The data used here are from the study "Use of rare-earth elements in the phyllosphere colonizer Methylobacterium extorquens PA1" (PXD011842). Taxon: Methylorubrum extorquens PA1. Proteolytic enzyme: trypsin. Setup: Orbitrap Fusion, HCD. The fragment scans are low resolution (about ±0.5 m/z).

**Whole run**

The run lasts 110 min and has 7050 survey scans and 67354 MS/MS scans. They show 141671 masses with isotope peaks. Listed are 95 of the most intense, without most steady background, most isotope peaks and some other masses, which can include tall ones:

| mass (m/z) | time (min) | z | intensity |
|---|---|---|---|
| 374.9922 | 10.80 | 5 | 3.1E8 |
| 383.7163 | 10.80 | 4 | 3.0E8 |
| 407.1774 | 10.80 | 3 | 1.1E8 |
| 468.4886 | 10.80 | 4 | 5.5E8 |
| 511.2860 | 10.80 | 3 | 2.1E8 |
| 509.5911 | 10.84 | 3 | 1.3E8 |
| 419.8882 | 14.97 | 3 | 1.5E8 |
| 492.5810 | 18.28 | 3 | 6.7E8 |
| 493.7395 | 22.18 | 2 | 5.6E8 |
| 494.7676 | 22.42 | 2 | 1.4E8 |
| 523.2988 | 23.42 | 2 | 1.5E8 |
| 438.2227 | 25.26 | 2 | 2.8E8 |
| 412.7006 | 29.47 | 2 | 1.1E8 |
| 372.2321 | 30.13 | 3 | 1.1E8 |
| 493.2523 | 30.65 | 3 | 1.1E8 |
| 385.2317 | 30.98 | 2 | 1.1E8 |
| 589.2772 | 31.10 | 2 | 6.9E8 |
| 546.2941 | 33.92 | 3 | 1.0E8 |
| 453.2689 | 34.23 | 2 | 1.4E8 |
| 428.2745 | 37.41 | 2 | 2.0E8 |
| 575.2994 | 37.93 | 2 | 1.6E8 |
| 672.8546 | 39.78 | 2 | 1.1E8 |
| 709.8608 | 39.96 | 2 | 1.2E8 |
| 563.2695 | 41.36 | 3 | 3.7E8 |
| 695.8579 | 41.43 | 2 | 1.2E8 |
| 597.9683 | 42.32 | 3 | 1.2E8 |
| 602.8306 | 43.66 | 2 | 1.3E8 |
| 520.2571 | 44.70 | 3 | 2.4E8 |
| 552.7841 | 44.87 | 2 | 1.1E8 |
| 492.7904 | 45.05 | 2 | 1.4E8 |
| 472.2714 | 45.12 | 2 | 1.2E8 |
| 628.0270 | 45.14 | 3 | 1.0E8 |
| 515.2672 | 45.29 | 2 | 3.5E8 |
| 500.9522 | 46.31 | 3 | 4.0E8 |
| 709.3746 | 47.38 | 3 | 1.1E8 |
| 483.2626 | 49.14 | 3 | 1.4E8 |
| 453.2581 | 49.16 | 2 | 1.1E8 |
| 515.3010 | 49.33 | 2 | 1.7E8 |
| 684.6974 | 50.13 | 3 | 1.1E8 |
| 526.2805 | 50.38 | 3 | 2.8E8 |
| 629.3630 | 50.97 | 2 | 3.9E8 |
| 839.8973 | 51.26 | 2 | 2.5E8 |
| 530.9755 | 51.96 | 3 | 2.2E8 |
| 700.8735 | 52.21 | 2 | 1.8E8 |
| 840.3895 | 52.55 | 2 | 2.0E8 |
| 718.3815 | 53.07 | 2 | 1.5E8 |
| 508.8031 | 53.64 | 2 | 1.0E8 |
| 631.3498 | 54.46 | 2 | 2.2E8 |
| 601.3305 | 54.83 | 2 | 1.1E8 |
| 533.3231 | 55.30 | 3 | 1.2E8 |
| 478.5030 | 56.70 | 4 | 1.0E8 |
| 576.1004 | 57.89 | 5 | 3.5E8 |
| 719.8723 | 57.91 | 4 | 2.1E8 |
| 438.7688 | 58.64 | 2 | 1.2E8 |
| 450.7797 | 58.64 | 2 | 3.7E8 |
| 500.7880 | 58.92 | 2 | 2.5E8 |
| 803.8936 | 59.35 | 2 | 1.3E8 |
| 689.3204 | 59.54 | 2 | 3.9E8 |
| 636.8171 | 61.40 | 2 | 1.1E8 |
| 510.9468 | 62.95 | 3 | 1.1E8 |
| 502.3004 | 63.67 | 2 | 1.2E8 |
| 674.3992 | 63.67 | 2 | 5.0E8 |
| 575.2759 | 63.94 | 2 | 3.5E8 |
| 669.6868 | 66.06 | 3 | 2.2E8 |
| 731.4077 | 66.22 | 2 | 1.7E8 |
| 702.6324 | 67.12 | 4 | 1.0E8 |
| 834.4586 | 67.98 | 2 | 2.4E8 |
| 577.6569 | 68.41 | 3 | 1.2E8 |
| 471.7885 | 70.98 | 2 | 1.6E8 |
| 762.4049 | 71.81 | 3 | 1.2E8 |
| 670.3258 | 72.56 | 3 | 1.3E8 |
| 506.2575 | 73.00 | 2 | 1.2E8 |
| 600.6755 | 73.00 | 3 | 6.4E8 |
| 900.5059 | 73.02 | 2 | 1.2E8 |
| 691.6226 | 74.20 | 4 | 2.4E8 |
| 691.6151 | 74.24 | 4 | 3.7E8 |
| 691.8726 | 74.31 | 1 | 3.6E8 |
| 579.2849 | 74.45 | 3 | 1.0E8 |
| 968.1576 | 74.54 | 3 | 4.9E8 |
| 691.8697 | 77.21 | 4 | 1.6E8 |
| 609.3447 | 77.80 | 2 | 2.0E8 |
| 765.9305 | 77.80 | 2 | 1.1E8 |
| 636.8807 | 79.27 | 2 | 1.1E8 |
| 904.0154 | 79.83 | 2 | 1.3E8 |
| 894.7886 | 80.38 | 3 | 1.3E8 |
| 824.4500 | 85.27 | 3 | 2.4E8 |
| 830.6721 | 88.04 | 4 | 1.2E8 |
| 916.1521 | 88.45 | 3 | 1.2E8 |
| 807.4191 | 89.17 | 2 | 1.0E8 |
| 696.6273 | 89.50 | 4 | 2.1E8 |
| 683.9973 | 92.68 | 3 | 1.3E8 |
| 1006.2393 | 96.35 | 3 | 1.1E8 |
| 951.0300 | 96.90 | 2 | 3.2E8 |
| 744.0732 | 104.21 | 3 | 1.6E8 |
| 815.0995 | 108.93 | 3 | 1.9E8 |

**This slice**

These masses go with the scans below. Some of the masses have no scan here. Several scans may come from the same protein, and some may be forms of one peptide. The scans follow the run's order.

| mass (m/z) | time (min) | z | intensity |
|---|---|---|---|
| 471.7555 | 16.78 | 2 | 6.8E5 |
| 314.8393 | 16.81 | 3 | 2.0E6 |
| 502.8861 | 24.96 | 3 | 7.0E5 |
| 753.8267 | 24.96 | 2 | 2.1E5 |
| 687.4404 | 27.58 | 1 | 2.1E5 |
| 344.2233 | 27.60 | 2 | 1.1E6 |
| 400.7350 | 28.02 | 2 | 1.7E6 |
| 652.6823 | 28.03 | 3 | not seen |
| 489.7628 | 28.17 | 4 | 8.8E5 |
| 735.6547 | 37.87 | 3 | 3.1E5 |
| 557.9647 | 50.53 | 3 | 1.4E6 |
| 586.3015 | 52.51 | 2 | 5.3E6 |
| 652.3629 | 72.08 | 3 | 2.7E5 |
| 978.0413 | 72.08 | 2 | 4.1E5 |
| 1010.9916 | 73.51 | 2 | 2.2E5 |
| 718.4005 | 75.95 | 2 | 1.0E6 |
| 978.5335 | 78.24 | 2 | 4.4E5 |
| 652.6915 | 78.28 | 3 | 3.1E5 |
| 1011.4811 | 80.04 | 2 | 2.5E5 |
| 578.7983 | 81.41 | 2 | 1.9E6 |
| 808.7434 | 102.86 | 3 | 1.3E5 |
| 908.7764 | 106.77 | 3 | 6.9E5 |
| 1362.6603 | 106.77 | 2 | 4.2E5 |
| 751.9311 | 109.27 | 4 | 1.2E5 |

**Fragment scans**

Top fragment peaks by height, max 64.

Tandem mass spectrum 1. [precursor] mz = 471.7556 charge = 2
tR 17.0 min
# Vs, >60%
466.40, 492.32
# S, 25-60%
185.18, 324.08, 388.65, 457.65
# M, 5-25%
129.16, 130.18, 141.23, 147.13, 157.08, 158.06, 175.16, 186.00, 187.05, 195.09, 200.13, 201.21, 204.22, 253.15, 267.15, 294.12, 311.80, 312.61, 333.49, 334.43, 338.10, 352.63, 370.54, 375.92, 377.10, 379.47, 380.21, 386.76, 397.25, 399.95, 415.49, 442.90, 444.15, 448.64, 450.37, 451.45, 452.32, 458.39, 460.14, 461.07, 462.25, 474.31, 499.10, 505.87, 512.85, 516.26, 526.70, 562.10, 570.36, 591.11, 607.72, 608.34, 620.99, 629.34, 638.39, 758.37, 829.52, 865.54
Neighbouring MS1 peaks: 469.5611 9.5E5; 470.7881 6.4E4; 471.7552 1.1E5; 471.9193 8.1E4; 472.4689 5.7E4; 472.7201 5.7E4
Plausible peptides:
1) IAEHPTFK	0.99
From: DUF485 domain-containing protein (KEC54_14485, A0A2N9ARI5, Methylorubrum extorquens)
Fragment ions: y(1)-H2O = 129.16 | y(1) = 147.13 | a(2) = 157.08 | b(2) = 185.18 | y(2) = 294.12 | y(7)++ = 415.49 | y(4) = 492.32 | y(5) = 629.34 | y(6) = 758.37 | y(7) = 829.52

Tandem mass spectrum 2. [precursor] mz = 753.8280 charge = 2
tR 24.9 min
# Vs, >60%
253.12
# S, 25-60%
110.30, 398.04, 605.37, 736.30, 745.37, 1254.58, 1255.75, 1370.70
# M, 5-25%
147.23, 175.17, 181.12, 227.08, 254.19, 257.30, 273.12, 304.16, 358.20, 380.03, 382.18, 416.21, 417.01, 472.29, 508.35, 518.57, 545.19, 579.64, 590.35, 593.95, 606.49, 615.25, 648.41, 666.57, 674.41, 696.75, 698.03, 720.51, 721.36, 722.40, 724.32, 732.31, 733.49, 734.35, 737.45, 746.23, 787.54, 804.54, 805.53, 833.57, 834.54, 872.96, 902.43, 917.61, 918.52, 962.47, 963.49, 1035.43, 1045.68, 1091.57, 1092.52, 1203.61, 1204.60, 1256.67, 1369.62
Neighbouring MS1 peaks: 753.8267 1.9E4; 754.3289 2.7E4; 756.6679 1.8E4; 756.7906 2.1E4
Plausible peptides:
1) HDYEEIDSSAANR	0.99
From: phosphoglucomutase (alpha-D-glucose-1,6-bisphosphate-dependent) (Mchl_3113, B7KS66, Methylorubrum extorquens)
Fragment ions: y(1) = 175.17 | b(2) = 253.12 | b(3) = 416.21 | b(4) = 545.19 | y(6) = 605.37 | y(6) iso1 = 606.49 | b(5) = 674.41 | y(7) = 720.51 | y(7) iso1 = 721.36 | y(8) = 833.57 | y(8) iso1 = 834.54 | b(7) = 902.43 | y(9) = 962.47 | y(10) = 1091.57 | y(11) = 1254.58 | y(12) = 1369.62

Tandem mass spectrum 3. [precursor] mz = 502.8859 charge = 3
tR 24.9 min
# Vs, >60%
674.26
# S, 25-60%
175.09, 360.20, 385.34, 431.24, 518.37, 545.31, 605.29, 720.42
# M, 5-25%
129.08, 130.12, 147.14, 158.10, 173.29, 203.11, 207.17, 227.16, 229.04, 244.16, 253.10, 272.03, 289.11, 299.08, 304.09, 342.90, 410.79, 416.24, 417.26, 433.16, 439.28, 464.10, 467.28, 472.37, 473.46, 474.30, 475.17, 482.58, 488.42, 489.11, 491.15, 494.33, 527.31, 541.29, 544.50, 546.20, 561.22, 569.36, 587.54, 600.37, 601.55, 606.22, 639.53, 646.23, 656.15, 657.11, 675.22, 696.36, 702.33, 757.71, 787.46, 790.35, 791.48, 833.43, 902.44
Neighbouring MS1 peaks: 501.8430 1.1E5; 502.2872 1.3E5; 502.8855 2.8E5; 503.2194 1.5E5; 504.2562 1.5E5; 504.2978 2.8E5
Same neutral mass as scan 2, in a different charge state and at about the same time. The peaks in common include that scan's b(3), b(4), b(5), b(7), y(1), y(6), y(7) and y(8).
Plausible peptides:
1) HDYEEIDSSAANR	0.99
From: phosphoglucomutase (alpha-D-glucose-1,6-bisphosphate-dependent) (Mchl_3113, B7KS66, Methylorubrum extorquens)
Fragment ions: y(1)-NH3 = 158.10 | y(1) = 175.09 | b(2) = 253.10 | y(2) = 289.11 | y(3) = 360.20 | b(6)-H2O++ = 385.34 | b(3) = 416.24 | y(4) = 431.24 | y(5) = 518.37 | b(4) = 545.31 | y(6) = 605.29 | y(6) iso1 = 606.22 | b(5) = 674.26 | b(5) iso1 = 675.22 | y(7) = 720.42 | b(6) = 787.46 | y(8) = 833.43 | b(7) = 902.44

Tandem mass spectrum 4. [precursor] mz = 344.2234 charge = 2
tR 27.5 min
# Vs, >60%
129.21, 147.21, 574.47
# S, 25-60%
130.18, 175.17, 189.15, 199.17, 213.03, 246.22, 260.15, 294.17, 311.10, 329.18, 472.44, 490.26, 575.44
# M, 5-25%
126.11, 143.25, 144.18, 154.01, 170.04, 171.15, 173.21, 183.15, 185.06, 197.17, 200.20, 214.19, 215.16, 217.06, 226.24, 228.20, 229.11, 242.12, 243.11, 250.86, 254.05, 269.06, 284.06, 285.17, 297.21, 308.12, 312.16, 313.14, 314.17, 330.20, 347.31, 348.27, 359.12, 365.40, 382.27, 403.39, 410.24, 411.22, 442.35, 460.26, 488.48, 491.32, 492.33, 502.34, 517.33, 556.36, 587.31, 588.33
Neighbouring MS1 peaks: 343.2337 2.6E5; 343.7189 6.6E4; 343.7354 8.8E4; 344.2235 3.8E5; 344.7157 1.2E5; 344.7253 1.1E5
Plausible peptides:
1) IGGLTVK	0.99
From: phosphoglucomutase (alpha-D-glucose-1,6-bisphosphate-dependent) (Mchl_3113, B7KS66, Methylorubrum extorquens)
Fragment ions: y(1)-H2O = 129.21 | a(2) = 143.25 | y(1) = 147.21 | b(2) = 171.15 | b(3) = 228.20 | y(2) = 246.22 | y(3) = 347.31 | b(5) = 442.35 | y(5) = 517.33 | y(6)-H2O = 556.36 | y(6) = 574.47 | y(6) iso1 = 575.44

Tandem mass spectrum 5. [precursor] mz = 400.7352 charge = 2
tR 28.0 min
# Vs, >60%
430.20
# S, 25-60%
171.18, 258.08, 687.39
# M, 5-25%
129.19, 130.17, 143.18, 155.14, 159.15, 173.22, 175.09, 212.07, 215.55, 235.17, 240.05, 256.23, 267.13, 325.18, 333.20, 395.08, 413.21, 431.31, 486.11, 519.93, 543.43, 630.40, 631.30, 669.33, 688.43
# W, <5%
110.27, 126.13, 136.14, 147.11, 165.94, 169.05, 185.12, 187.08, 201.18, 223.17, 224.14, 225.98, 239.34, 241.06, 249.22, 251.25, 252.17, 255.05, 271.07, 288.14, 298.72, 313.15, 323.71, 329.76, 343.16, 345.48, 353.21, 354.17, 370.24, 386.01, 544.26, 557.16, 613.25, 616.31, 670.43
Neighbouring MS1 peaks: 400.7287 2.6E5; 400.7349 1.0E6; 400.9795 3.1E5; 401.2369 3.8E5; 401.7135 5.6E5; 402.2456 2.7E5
Plausible peptides:
1) IGSLPGTR	0.99
From: phosphoglucomutase (alpha-D-glucose-1,6-bisphosphate-dependent) (Mchl_3113, B7KS66, Methylorubrum extorquens)
Fragment ions: a(2) = 143.18 | b(2) = 171.18 | y(1) = 175.09 | y(4)++ = 215.55 | b(3)-H2O = 240.05 | b(3) = 258.08 | y(3) = 333.20 | b(4)-H2O = 353.21 | y(4)-NH3 = 413.21 | y(4) = 430.20 | y(4) iso1 = 431.31 | y(5) = 543.43 | y(5) iso1 = 544.26 | y(6) = 630.40 | y(6) iso1 = 631.30 | y(7) = 687.39 | y(7) iso1 = 688.43

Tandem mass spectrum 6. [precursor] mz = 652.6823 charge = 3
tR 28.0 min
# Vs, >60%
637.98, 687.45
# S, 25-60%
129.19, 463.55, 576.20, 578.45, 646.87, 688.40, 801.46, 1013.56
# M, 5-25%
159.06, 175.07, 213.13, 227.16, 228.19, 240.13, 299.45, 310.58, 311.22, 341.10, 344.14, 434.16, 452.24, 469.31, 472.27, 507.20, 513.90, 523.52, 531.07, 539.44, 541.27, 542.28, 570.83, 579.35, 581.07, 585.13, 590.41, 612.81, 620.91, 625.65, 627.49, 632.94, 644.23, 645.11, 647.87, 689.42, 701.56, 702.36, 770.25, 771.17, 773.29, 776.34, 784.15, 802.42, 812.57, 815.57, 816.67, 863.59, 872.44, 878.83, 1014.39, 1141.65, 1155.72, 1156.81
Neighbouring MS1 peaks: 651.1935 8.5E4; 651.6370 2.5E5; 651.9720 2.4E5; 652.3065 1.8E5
Plausible peptides:
1) RVPTSPYPDQKPGTSGLR	0.99
From: phosphoglucomutase (alpha-D-glucose-1,6-bisphosphate-dependent) (Mchl_3113, B7KS66, Methylorubrum extorquens)
Fragment ions: a(1) = 129.19 | y(1) = 175.07 | y(9)++ = 472.27 | b(9)++ = 507.20 | b(5) = 541.27 | b(5) iso1 = 542.28 | y(11)++ = 578.45 | y(6) = 590.41 | prec-H2O+++ = 646.87 | y(7) = 687.45 | y(7) iso1 = 688.40 | b(7) = 801.46 | y(8) = 815.57 | b(9) = 1013.56 | b(9) iso1 = 1014.39 | b(10) = 1141.65 | y(11) = 1155.72 | y(11) iso1 = 1156.81

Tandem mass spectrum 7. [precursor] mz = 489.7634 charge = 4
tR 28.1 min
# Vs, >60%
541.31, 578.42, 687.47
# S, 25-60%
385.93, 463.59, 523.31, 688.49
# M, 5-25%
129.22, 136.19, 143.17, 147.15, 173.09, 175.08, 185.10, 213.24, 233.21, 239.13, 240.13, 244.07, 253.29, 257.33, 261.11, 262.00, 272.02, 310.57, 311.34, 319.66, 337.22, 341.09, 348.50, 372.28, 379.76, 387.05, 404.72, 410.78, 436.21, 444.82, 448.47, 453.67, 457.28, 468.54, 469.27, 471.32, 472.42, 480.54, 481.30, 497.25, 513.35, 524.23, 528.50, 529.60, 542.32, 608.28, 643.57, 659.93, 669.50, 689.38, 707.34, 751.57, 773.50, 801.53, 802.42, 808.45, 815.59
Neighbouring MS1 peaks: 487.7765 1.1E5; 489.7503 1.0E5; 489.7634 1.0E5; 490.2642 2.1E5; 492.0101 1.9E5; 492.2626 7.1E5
The same neutral mass as scan 6, at another charge and at about the same time. Recurring here: that scan's b(5), b(7), y(1), y(7), y(8), y(9)++ and y(11)++.
Plausible peptides:
1) RVPTSPYPDQKPGTSGLR	0.99
From: phosphoglucomutase (alpha-D-glucose-1,6-bisphosphate-dependent) (Mchl_3113, B7KS66, Methylorubrum extorquens)
Fragment ions: immonium Y = 136.19 | y(3)++ = 173.09 | y(1) = 175.08 | b(2)-NH3 = 239.13 | b(6)++ = 319.66 | y(11)+++ = 385.93 | b(4)-H2O = 436.21 | y(9)++ = 472.42 | a(5) = 513.35 | b(5)-H2O = 523.31 | b(5)-H2O iso1 = 524.23 | b(5) = 541.31 | b(5) iso1 = 542.32 | y(11)++ = 578.42 | y(12)++ = 659.93 | y(7)-H2O = 669.50 | y(7) = 687.47 | y(7) iso1 = 688.49 | b(7) = 801.53 | y(8) = 815.59

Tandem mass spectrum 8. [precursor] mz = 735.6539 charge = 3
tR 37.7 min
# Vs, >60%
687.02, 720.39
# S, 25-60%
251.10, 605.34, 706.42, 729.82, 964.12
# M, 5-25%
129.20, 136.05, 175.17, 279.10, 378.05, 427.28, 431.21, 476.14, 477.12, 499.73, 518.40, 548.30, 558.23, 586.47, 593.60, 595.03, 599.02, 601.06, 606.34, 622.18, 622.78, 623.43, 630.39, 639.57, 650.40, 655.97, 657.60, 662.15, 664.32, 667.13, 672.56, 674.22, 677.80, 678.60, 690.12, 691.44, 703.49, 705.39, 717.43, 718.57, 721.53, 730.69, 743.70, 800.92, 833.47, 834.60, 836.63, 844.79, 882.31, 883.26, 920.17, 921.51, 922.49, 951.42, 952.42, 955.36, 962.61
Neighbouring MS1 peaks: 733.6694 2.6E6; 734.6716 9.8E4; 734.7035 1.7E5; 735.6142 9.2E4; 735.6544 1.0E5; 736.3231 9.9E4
Compared with scan 2, this peptide measures about 698.30 Da heavier. Shared peaks include scan 2's y(1), y(6), y(7), y(8) and y(9). Shifted by that mass: scan 2's b(2) to 951.42 (b(7) here).
Plausible peptides:
1) DYYTRHDYEEIDSSAANR	0.99
From: phosphoglucomutase (alpha-D-glucose-1,6-bisphosphate-dependent) (Mchl_3113, B7KS66, Methylorubrum extorquens)
Fragment ions: immonium Y = 136.05 | y(1) = 175.17 | b(2) = 279.10 | y(4) = 431.21 | y(5) = 518.40 | y(6) = 605.34 | y(6) iso1 = 606.34 | b(10)-H2O++ or b(17)+++ = 677.80 | b(10)++ = 687.02 | y(7) = 720.39 | y(7) iso1 = 721.53 | prec-H2O+++ = 729.82 | b(11)++ = 743.70 | b(12)++ = 800.92 | y(8) = 833.47 | b(7) = 951.42 | b(7) iso1 = 952.42 | y(9) = 962.61 | y(16)++ = 964.12

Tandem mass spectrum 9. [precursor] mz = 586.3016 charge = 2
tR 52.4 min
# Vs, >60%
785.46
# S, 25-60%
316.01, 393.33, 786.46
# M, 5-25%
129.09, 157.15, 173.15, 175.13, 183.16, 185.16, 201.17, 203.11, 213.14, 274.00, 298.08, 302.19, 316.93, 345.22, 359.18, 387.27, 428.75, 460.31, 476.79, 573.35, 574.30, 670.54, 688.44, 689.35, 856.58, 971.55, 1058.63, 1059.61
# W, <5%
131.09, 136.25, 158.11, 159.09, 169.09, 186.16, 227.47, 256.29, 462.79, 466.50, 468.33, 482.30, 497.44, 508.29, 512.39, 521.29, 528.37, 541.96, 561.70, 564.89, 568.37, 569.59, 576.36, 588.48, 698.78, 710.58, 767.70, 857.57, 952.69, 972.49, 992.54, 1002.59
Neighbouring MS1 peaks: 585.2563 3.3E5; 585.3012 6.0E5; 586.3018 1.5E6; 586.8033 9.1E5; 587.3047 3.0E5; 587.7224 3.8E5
Plausible peptides:
1) ISDAPDLDLGR	0.99
From: phosphoglucomutase (alpha-D-glucose-1,6-bisphosphate-dependent) (Mchl_3113, B7KS66, Methylorubrum extorquens)
Fragment ions: y(1)-H2O = 157.15 | a(2) = 173.15 | y(1) = 175.13 | b(2)-H2O = 183.16 | b(2) = 201.17 | b(3)-H2O = 298.08 | b(3) = 316.01 | y(3) = 345.22 | a(4) = 359.18 | b(4) = 387.27 | y(7)++ = 393.33 | y(8)++ = 428.75 | y(4) = 460.31 | y(5) = 573.35 | y(6) = 688.44 | y(6) iso1 = 689.35 | y(7) = 785.46 | y(7) iso1 = 786.46 | y(8) = 856.58 | y(8) iso1 = 857.57 | y(9) = 971.55 | y(9) iso1 = 972.49 | y(10) = 1058.63 | y(10) iso1 = 1059.61

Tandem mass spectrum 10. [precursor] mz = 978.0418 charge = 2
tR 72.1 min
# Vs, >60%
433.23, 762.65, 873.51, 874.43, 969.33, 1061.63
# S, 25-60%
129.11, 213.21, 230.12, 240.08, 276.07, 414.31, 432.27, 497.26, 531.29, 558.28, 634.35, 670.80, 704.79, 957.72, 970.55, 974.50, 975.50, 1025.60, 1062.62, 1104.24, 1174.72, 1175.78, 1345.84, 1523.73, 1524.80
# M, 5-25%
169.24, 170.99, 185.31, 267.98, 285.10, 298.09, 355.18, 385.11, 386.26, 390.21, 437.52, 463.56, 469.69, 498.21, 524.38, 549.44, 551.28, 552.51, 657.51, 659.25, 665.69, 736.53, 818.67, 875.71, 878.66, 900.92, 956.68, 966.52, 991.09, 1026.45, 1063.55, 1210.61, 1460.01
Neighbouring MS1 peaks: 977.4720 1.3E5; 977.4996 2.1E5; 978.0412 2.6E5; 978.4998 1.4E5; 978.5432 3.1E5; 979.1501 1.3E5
Plausible peptides:
1) VLVGQNGLLSTPAASC[+57.0215]VIR	0.90
From: phosphoglucomutase (alpha-D-glucose-1,6-bisphosphate-dependent) (Mchl_3113, B7KS66, Methylorubrum extorquens)
Fragment ions: b(2) = 213.21 | b(5) = 497.26 | y(10)++ = 531.29 | y(5) = 634.35 | y(8) = 873.51 | prec-H2O++ = 969.33 | y(9) = 974.50 | y(10) = 1061.63 | y(10) iso1 = 1062.62 | y(11) = 1174.72 | y(11) iso1 = 1175.78

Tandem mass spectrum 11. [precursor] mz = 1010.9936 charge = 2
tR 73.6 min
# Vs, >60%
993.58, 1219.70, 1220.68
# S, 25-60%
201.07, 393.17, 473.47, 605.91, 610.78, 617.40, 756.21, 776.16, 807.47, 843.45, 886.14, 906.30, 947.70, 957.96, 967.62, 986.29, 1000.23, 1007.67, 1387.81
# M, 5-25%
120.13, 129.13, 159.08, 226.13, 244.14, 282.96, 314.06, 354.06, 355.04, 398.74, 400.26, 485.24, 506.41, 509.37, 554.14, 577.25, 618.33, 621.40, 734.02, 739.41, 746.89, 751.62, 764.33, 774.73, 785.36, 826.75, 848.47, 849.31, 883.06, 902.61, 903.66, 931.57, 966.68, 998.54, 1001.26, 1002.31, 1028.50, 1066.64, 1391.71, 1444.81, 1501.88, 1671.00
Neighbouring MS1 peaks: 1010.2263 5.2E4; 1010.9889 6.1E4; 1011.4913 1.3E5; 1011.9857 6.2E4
Plausible peptides:
1) FNGSNGGPAPESVTEAIFAR	0.99
From: phosphoglucomutase (alpha-D-glucose-1,6-bisphosphate-dependent) (Mchl_3113, B7KS66, Methylorubrum extorquens)
Fragment ions: b(2)-H2O = 244.14 | y(3) = 393.17 | y(4) = 506.41 | b(6) = 577.25 | y(11)++ = 610.78 | y(15)++ = 751.62 | b(9)-NH3 = 785.36 | y(7) = 807.47 | y(9) = 993.58 | prec-H2O++ = 1002.31 | b(11) = 1028.50 | y(11) = 1219.70 | y(11) iso1 = 1220.68 | y(13) = 1387.81 | y(14) = 1444.81 | y(15) = 1501.88

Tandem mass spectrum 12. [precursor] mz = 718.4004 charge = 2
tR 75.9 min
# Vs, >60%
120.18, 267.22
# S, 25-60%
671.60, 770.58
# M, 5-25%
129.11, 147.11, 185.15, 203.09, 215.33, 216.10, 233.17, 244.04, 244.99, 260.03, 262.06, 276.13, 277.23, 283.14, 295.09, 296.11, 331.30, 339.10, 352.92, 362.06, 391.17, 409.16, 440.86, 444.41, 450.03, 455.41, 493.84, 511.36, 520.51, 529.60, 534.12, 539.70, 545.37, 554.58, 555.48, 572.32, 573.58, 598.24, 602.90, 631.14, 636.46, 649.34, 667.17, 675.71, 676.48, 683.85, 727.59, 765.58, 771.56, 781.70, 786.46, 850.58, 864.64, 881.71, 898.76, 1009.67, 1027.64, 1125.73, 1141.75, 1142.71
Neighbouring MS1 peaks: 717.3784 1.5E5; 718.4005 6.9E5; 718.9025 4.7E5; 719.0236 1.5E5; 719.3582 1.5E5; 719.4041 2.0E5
Plausible peptides:
1) FFNEQVVQIALK	0.99
From: phosphoglucomutase (alpha-D-glucose-1,6-bisphosphate-dependent) (Mchl_3113, B7KS66, Methylorubrum extorquens)
Fragment ions: y(1)-H2O = 129.11 | y(1) = 147.11 | y(2) = 260.03 | a(2) = 267.22 | b(2) = 295.09 | y(3) = 331.30 | b(3)-H2O = 391.17 | b(3) = 409.16 | y(4) = 444.41 | y(8)++ = 450.03 | y(5)-NH3 = 555.48 | y(5) = 572.32 | b(5)-NH3 = 649.34 | y(6) = 671.60 | b(6) = 765.58 | y(7) = 770.58 | y(7) iso1 = 771.56 | b(7) = 864.64 | y(8) = 898.76 | y(9)-H2O = 1009.67 | y(9) = 1027.64 | y(10) = 1141.75

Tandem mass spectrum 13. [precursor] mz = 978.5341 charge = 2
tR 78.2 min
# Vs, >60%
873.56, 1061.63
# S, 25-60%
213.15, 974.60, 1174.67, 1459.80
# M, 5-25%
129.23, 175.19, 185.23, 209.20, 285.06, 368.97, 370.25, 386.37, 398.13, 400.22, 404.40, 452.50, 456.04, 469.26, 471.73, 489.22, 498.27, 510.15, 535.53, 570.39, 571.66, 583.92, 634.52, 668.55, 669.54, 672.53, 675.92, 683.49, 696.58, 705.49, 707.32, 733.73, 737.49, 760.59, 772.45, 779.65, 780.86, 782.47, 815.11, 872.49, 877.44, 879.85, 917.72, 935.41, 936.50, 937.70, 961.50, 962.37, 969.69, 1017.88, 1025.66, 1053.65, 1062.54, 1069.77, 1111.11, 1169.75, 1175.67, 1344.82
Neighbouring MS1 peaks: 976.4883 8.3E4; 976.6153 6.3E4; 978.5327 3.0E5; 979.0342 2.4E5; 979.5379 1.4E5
Relative to scan 10, the neutral mass is about 0.98 Da heavier. Shared peaks include scan 10's b(2), y(5), y(8), y(9), y(10) and y(11).
Plausible peptides:
1) VLVGQN[+0.9840]GLLSTPAASC[+57.0215]VIR	0.95
From: phosphoglucomutase (alpha-D-glucose-1,6-bisphosphate-dependent) (Mchl_3113, B7KS66, Methylorubrum extorquens)
Fragment ions: y(1) = 175.19 | a(2) = 185.23 | b(2) = 213.15 | y(3)-NH3 = 370.25 | y(5) = 634.52 | b(7) = 669.54 | y(6) = 705.49 | b(8) = 782.47 | y(17)++ = 872.49 | y(8) = 873.56 | prec-H2O++ = 969.69 | y(9) = 974.60 | y(10) = 1061.63 | y(10) iso1 = 1062.54 | y(11) = 1174.67 | y(11) iso1 = 1175.67 | y(13) = 1344.82 | y(14) = 1459.80

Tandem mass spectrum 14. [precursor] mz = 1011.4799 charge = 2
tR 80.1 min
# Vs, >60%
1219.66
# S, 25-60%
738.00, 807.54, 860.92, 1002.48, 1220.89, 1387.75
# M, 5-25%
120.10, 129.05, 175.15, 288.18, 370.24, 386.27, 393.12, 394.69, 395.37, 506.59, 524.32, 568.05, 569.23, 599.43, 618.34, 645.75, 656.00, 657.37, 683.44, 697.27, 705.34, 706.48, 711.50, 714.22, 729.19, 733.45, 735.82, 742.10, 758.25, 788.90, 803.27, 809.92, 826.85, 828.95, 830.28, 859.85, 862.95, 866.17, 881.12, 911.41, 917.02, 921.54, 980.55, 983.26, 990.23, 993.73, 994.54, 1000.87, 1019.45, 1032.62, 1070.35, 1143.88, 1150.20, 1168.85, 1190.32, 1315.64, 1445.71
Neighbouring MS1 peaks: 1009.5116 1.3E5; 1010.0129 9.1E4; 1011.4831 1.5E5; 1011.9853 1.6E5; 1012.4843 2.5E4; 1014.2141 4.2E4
Compared with scan 11, the neutral mass is about 0.97 Da heavier. Shared peaks include that scan's y(3), y(7), y(11) and y(13).
Plausible peptides:
1) FNGSN[+0.9840]GGPAPESVTEAIFAR	0.50
2) FN[+0.9840]GSNGGPAPESVTEAIFAR	0.45
The peaks do not settle the modification site.
From: phosphoglucomutase (alpha-D-glucose-1,6-bisphosphate-dependent) (Mchl_3113, B7KS66, Methylorubrum extorquens)
Fragment ions, taking the likeliest candidate: y(1) = 175.15 | y(3) = 393.12 | b(7)-NH3 = 618.34 | y(6) = 706.48 | b(8)-H2O = 714.22 | b(9) = 803.27 | y(7) = 807.54 | y(18)++ = 881.12 | prec-H2O++ = 1002.48 | y(11) = 1219.66 | y(13) = 1387.75 | b(15) = 1445.71

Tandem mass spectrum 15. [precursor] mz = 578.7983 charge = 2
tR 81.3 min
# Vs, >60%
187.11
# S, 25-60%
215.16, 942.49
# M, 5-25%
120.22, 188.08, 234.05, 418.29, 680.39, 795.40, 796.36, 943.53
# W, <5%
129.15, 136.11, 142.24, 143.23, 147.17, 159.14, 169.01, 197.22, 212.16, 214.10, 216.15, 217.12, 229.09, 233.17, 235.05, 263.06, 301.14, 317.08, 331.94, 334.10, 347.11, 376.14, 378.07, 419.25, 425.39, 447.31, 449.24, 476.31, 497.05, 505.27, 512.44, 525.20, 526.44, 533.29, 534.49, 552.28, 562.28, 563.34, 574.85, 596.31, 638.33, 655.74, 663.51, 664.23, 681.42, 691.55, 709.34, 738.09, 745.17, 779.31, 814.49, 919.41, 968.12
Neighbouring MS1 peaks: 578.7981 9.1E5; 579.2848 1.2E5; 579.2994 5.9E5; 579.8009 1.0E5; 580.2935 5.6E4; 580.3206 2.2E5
Plausible peptides:
1) TLFDFDALSK	0.99
From: phosphoglucomutase (alpha-D-glucose-1,6-bisphosphate-dependent) (Mchl_3113, B7KS66, Methylorubrum extorquens)
Fragment ions: immonium F = 120.22 | y(1)-H2O = 129.15 | a(2) = 187.11 | b(2) = 215.16 | y(2) = 234.05 | y(3) = 347.11 | y(4) = 418.29 | y(4) iso1 = 419.25 | a(4) = 449.24 | y(5) = 533.29 | a(5) = 596.31 | y(6) = 680.39 | y(6) iso1 = 681.42 | y(7) = 795.40 | y(7) iso1 = 796.36 | y(8) = 942.49 | y(8) iso1 = 943.53

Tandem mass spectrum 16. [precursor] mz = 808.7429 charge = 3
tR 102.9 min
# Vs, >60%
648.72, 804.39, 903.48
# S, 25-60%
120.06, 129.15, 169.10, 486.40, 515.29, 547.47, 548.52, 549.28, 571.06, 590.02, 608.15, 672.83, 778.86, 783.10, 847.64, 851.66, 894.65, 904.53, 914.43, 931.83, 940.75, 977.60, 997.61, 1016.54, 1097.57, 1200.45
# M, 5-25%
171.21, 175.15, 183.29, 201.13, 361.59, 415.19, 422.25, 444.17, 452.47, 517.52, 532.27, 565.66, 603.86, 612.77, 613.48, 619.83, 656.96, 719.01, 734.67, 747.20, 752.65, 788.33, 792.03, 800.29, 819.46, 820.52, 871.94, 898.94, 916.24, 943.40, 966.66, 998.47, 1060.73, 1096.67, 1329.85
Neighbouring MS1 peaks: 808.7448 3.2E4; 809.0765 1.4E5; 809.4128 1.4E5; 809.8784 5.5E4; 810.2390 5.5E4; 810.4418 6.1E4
Plausible peptides:
1) [-17.0265]-QPHYVQNFVQAIIDC[+57.0215]IPDRK	0.99
From: phosphoglucomutase (alpha-D-glucose-1,6-bisphosphate-dependent) (Mchl_3113, B7KS66, Methylorubrum extorquens)
Fragment ions: immonium F = 120.06 | y(1)-H2O = 129.15 | y(7)++ = 452.47 | y(4) = 515.29 | b(10)-H2O++ = 603.86 | b(10)++ = 612.77 | b(11)++ = 648.72 | b(13)-H2O++ = 752.65 | y(6) = 788.33 | b(15)++ = 898.94 | y(7) = 903.48 | y(7) iso1 = 904.53 | b(8) = 997.61 | b(8) iso1 = 998.47 | y(8) = 1016.54 | b(9) = 1096.67

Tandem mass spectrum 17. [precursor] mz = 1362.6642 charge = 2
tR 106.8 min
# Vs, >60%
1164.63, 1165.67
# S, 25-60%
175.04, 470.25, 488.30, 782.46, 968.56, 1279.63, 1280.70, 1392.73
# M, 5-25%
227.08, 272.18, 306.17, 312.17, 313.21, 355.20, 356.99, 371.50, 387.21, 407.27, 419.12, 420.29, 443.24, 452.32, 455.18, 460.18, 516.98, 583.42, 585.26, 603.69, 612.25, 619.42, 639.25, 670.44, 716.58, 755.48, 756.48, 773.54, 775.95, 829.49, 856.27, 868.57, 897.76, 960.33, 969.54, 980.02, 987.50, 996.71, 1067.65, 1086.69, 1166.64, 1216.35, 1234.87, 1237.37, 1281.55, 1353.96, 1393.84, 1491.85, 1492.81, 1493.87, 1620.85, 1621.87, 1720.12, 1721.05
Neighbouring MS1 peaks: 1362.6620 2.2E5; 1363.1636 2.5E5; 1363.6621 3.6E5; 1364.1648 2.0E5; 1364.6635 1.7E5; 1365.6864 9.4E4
Plausible peptides:
1) IGTSEIDGMTVEVIDPVADYAELMR	0.99
From: phosphoglucomutase (alpha-D-glucose-1,6-bisphosphate-dependent) (Mchl_3113, B7KS66, Methylorubrum extorquens)
Fragment ions: y(1) = 175.04 | b(3) = 272.18 | y(2) = 306.17 | b(5)-H2O = 470.25 | b(5) = 488.30 | b(6)-H2O = 583.42 | y(5) = 619.42 | b(8)-H2O = 755.48 | b(8) = 773.54 | y(6) = 782.46 | y(8) = 968.56 | y(8) iso1 = 969.54 | b(10)-H2O = 987.50 | y(9) = 1067.65 | b(11)-H2O = 1086.69 | y(10) = 1164.63 | y(10) iso1 = 1165.67 | y(11) = 1279.63 | prec-H2O++ = 1353.96 | y(12) = 1392.73 | y(12) iso1 = 1393.84 | y(13) = 1491.85 | y(13) iso1 = 1492.81 | y(14) = 1620.85 | y(14) iso1 = 1621.87

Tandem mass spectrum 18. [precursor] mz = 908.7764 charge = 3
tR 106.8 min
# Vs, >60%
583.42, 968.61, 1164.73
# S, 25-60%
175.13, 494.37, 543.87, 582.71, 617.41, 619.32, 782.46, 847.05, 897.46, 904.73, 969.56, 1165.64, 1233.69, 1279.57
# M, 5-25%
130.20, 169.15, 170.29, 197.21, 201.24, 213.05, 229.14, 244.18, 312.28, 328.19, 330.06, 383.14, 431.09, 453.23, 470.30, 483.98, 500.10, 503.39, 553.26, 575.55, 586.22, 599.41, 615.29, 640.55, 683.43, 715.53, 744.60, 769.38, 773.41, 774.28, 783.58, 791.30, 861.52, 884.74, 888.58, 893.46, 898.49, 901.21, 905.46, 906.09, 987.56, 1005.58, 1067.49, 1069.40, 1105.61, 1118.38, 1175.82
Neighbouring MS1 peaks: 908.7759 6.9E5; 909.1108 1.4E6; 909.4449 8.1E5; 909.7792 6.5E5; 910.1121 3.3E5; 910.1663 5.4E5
The same neutral mass as scan 17, in a different charge state and at about the same time. Shared peaks include scan 17's b(8), y(1), y(5), y(6), y(8), y(9), y(10) and y(11).
Plausible peptides:
1) IGTSEIDGMTVEVIDPVADYAELMR	0.99
From: phosphoglucomutase (alpha-D-glucose-1,6-bisphosphate-dependent) (Mchl_3113, B7KS66, Methylorubrum extorquens)
Fragment ions: y(1) = 175.13 | a(3) = 244.18 | b(5)-H2O = 470.30 | y(10)++ = 582.71 | b(12)++ = 617.41 | y(5) = 619.32 | y(11)++ = 640.55 | b(8) = 773.41 | b(8) iso1 = 774.28 | y(6) = 782.46 | y(6) iso1 = 783.58 | y(7) = 897.46 | y(7) iso1 = 898.49 | b(18)-H2O++ = 905.46 | y(8) = 968.61 | y(8) iso1 = 969.56 | b(10)-H2O = 987.56 | b(10) = 1005.58 | y(9) = 1067.49 | y(10) = 1164.73 | y(10) iso1 = 1165.64 | b(12) = 1233.69 | y(11) = 1279.57

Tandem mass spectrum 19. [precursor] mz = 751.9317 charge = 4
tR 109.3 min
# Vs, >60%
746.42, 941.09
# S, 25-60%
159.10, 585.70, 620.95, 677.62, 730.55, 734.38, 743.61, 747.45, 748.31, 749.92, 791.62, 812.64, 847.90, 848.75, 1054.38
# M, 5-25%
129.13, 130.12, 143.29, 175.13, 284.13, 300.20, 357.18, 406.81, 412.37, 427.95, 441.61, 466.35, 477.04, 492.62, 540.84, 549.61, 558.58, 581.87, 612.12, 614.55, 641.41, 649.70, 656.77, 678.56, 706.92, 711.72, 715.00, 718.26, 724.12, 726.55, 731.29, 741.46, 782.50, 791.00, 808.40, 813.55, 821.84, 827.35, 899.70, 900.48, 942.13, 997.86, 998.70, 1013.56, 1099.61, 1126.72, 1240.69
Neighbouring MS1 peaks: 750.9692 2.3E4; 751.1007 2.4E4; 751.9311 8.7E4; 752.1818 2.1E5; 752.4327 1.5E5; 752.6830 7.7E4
Plausible peptides:
1) EKDGLWAVLLWLNILAATGKPAQELVR	0.99
From: phosphoglucomutase (alpha-D-glucose-1,6-bisphosphate-dependent) (Mchl_3113, B7KS66, Methylorubrum extorquens)
Fragment ions: immonium W = 159.10 | y(1) = 175.13 | b(4)-H2O = 412.37 | y(11)++ = 585.70 | y(12)++ = 620.95 | b(11)++ = 656.77 | y(13)++ = 677.62 | y(14)++ = 734.38 | y(15)++ = 791.00 | y(7) = 812.64 | y(7) iso1 = 813.55 | y(22)+++ = 821.84 | y(16)++ = 847.90 | b(8) = 899.70 | y(9) = 997.86 | y(9) iso1 = 998.70 | y(12) = 1240.69

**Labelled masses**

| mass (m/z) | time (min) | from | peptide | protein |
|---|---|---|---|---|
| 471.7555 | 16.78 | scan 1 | IAEHPTFK | DUF485 domain-containing protein (A0A2N9ARI5) |
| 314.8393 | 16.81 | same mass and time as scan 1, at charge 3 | IAEHPTFK | DUF485 domain-containing protein (A0A2N9ARI5) |
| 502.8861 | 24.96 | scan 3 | HDYEEIDSSAANR | phosphoglucomutase (alpha-D-glucose-1,6-bisphosphate-dependent) (B7KS66) |
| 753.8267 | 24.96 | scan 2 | HDYEEIDSSAANR | phosphoglucomutase (alpha-D-glucose-1,6-bisphosphate-dependent) (B7KS66) |
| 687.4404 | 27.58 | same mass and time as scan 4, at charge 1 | IGGLTVK | phosphoglucomutase (alpha-D-glucose-1,6-bisphosphate-dependent) (B7KS66) |
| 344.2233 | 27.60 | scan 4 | IGGLTVK | phosphoglucomutase (alpha-D-glucose-1,6-bisphosphate-dependent) (B7KS66) |
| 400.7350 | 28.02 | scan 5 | IGSLPGTR | phosphoglucomutase (alpha-D-glucose-1,6-bisphosphate-dependent) (B7KS66) |
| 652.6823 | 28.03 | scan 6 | RVPTSPYPDQKPGTSGLR | phosphoglucomutase (alpha-D-glucose-1,6-bisphosphate-dependent) (B7KS66) |
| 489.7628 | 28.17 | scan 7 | RVPTSPYPDQKPGTSGLR | phosphoglucomutase (alpha-D-glucose-1,6-bisphosphate-dependent) (B7KS66) |
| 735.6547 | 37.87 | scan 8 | DYYTRHDYEEIDSSAANR | phosphoglucomutase (alpha-D-glucose-1,6-bisphosphate-dependent) (B7KS66) |
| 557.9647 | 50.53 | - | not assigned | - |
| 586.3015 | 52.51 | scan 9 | ISDAPDLDLGR | phosphoglucomutase (alpha-D-glucose-1,6-bisphosphate-dependent) (B7KS66) |
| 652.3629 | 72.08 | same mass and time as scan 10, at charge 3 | VLVGQNGLLSTPAASC[+57.0215]VIR | phosphoglucomutase (alpha-D-glucose-1,6-bisphosphate-dependent) (B7KS66) |
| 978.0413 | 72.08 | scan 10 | VLVGQNGLLSTPAASC[+57.0215]VIR | phosphoglucomutase (alpha-D-glucose-1,6-bisphosphate-dependent) (B7KS66) |
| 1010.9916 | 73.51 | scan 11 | FNGSNGGPAPESVTEAIFAR | phosphoglucomutase (alpha-D-glucose-1,6-bisphosphate-dependent) (B7KS66) |
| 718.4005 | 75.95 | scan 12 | FFNEQVVQIALK | phosphoglucomutase (alpha-D-glucose-1,6-bisphosphate-dependent) (B7KS66) |
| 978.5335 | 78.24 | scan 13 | VLVGQN[+0.9840]GLLSTPAASC[+57.0215]VIR | phosphoglucomutase (alpha-D-glucose-1,6-bisphosphate-dependent) (B7KS66) |
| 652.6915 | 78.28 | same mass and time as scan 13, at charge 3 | VLVGQN[+0.9840]GLLSTPAASC[+57.0215]VIR | phosphoglucomutase (alpha-D-glucose-1,6-bisphosphate-dependent) (B7KS66) |
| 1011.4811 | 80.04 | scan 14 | FNGSN[+0.9840]GGPAPESVTEAIFAR (site uncertain) | phosphoglucomutase (alpha-D-glucose-1,6-bisphosphate-dependent) (B7KS66) |
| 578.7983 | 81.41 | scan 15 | TLFDFDALSK | phosphoglucomutase (alpha-D-glucose-1,6-bisphosphate-dependent) (B7KS66) |
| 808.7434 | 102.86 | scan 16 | [-17.0265]-QPHYVQNFVQAIIDC[+57.0215]IPDRK | phosphoglucomutase (alpha-D-glucose-1,6-bisphosphate-dependent) (B7KS66) |
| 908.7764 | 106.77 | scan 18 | IGTSEIDGMTVEVIDPVADYAELMR | phosphoglucomutase (alpha-D-glucose-1,6-bisphosphate-dependent) (B7KS66) |
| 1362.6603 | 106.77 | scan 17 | IGTSEIDGMTVEVIDPVADYAELMR | phosphoglucomutase (alpha-D-glucose-1,6-bisphosphate-dependent) (B7KS66) |
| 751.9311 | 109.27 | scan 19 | EKDGLWAVLLWLNILAATGKPAQELVR | phosphoglucomutase (alpha-D-glucose-1,6-bisphosphate-dependent) (B7KS66) |

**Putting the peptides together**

- Scans 2, 3, 4, 5, 6, 7, 8, 9, 10, 11, 12, 13, 14, 15, 16, 17, 18 and 19: 13 peptides of phosphoglucomutase (alpha-D-glucose-1,6-bisphosphate-dependent) (Mchl_3113, B7KS66, Methylorubrum extorquens). These scans cover residues 5-22, 30-49, 61-72, 82-100, 127-146, 155-200, 375-401, 410-427 and 436-450 of its 543 residues.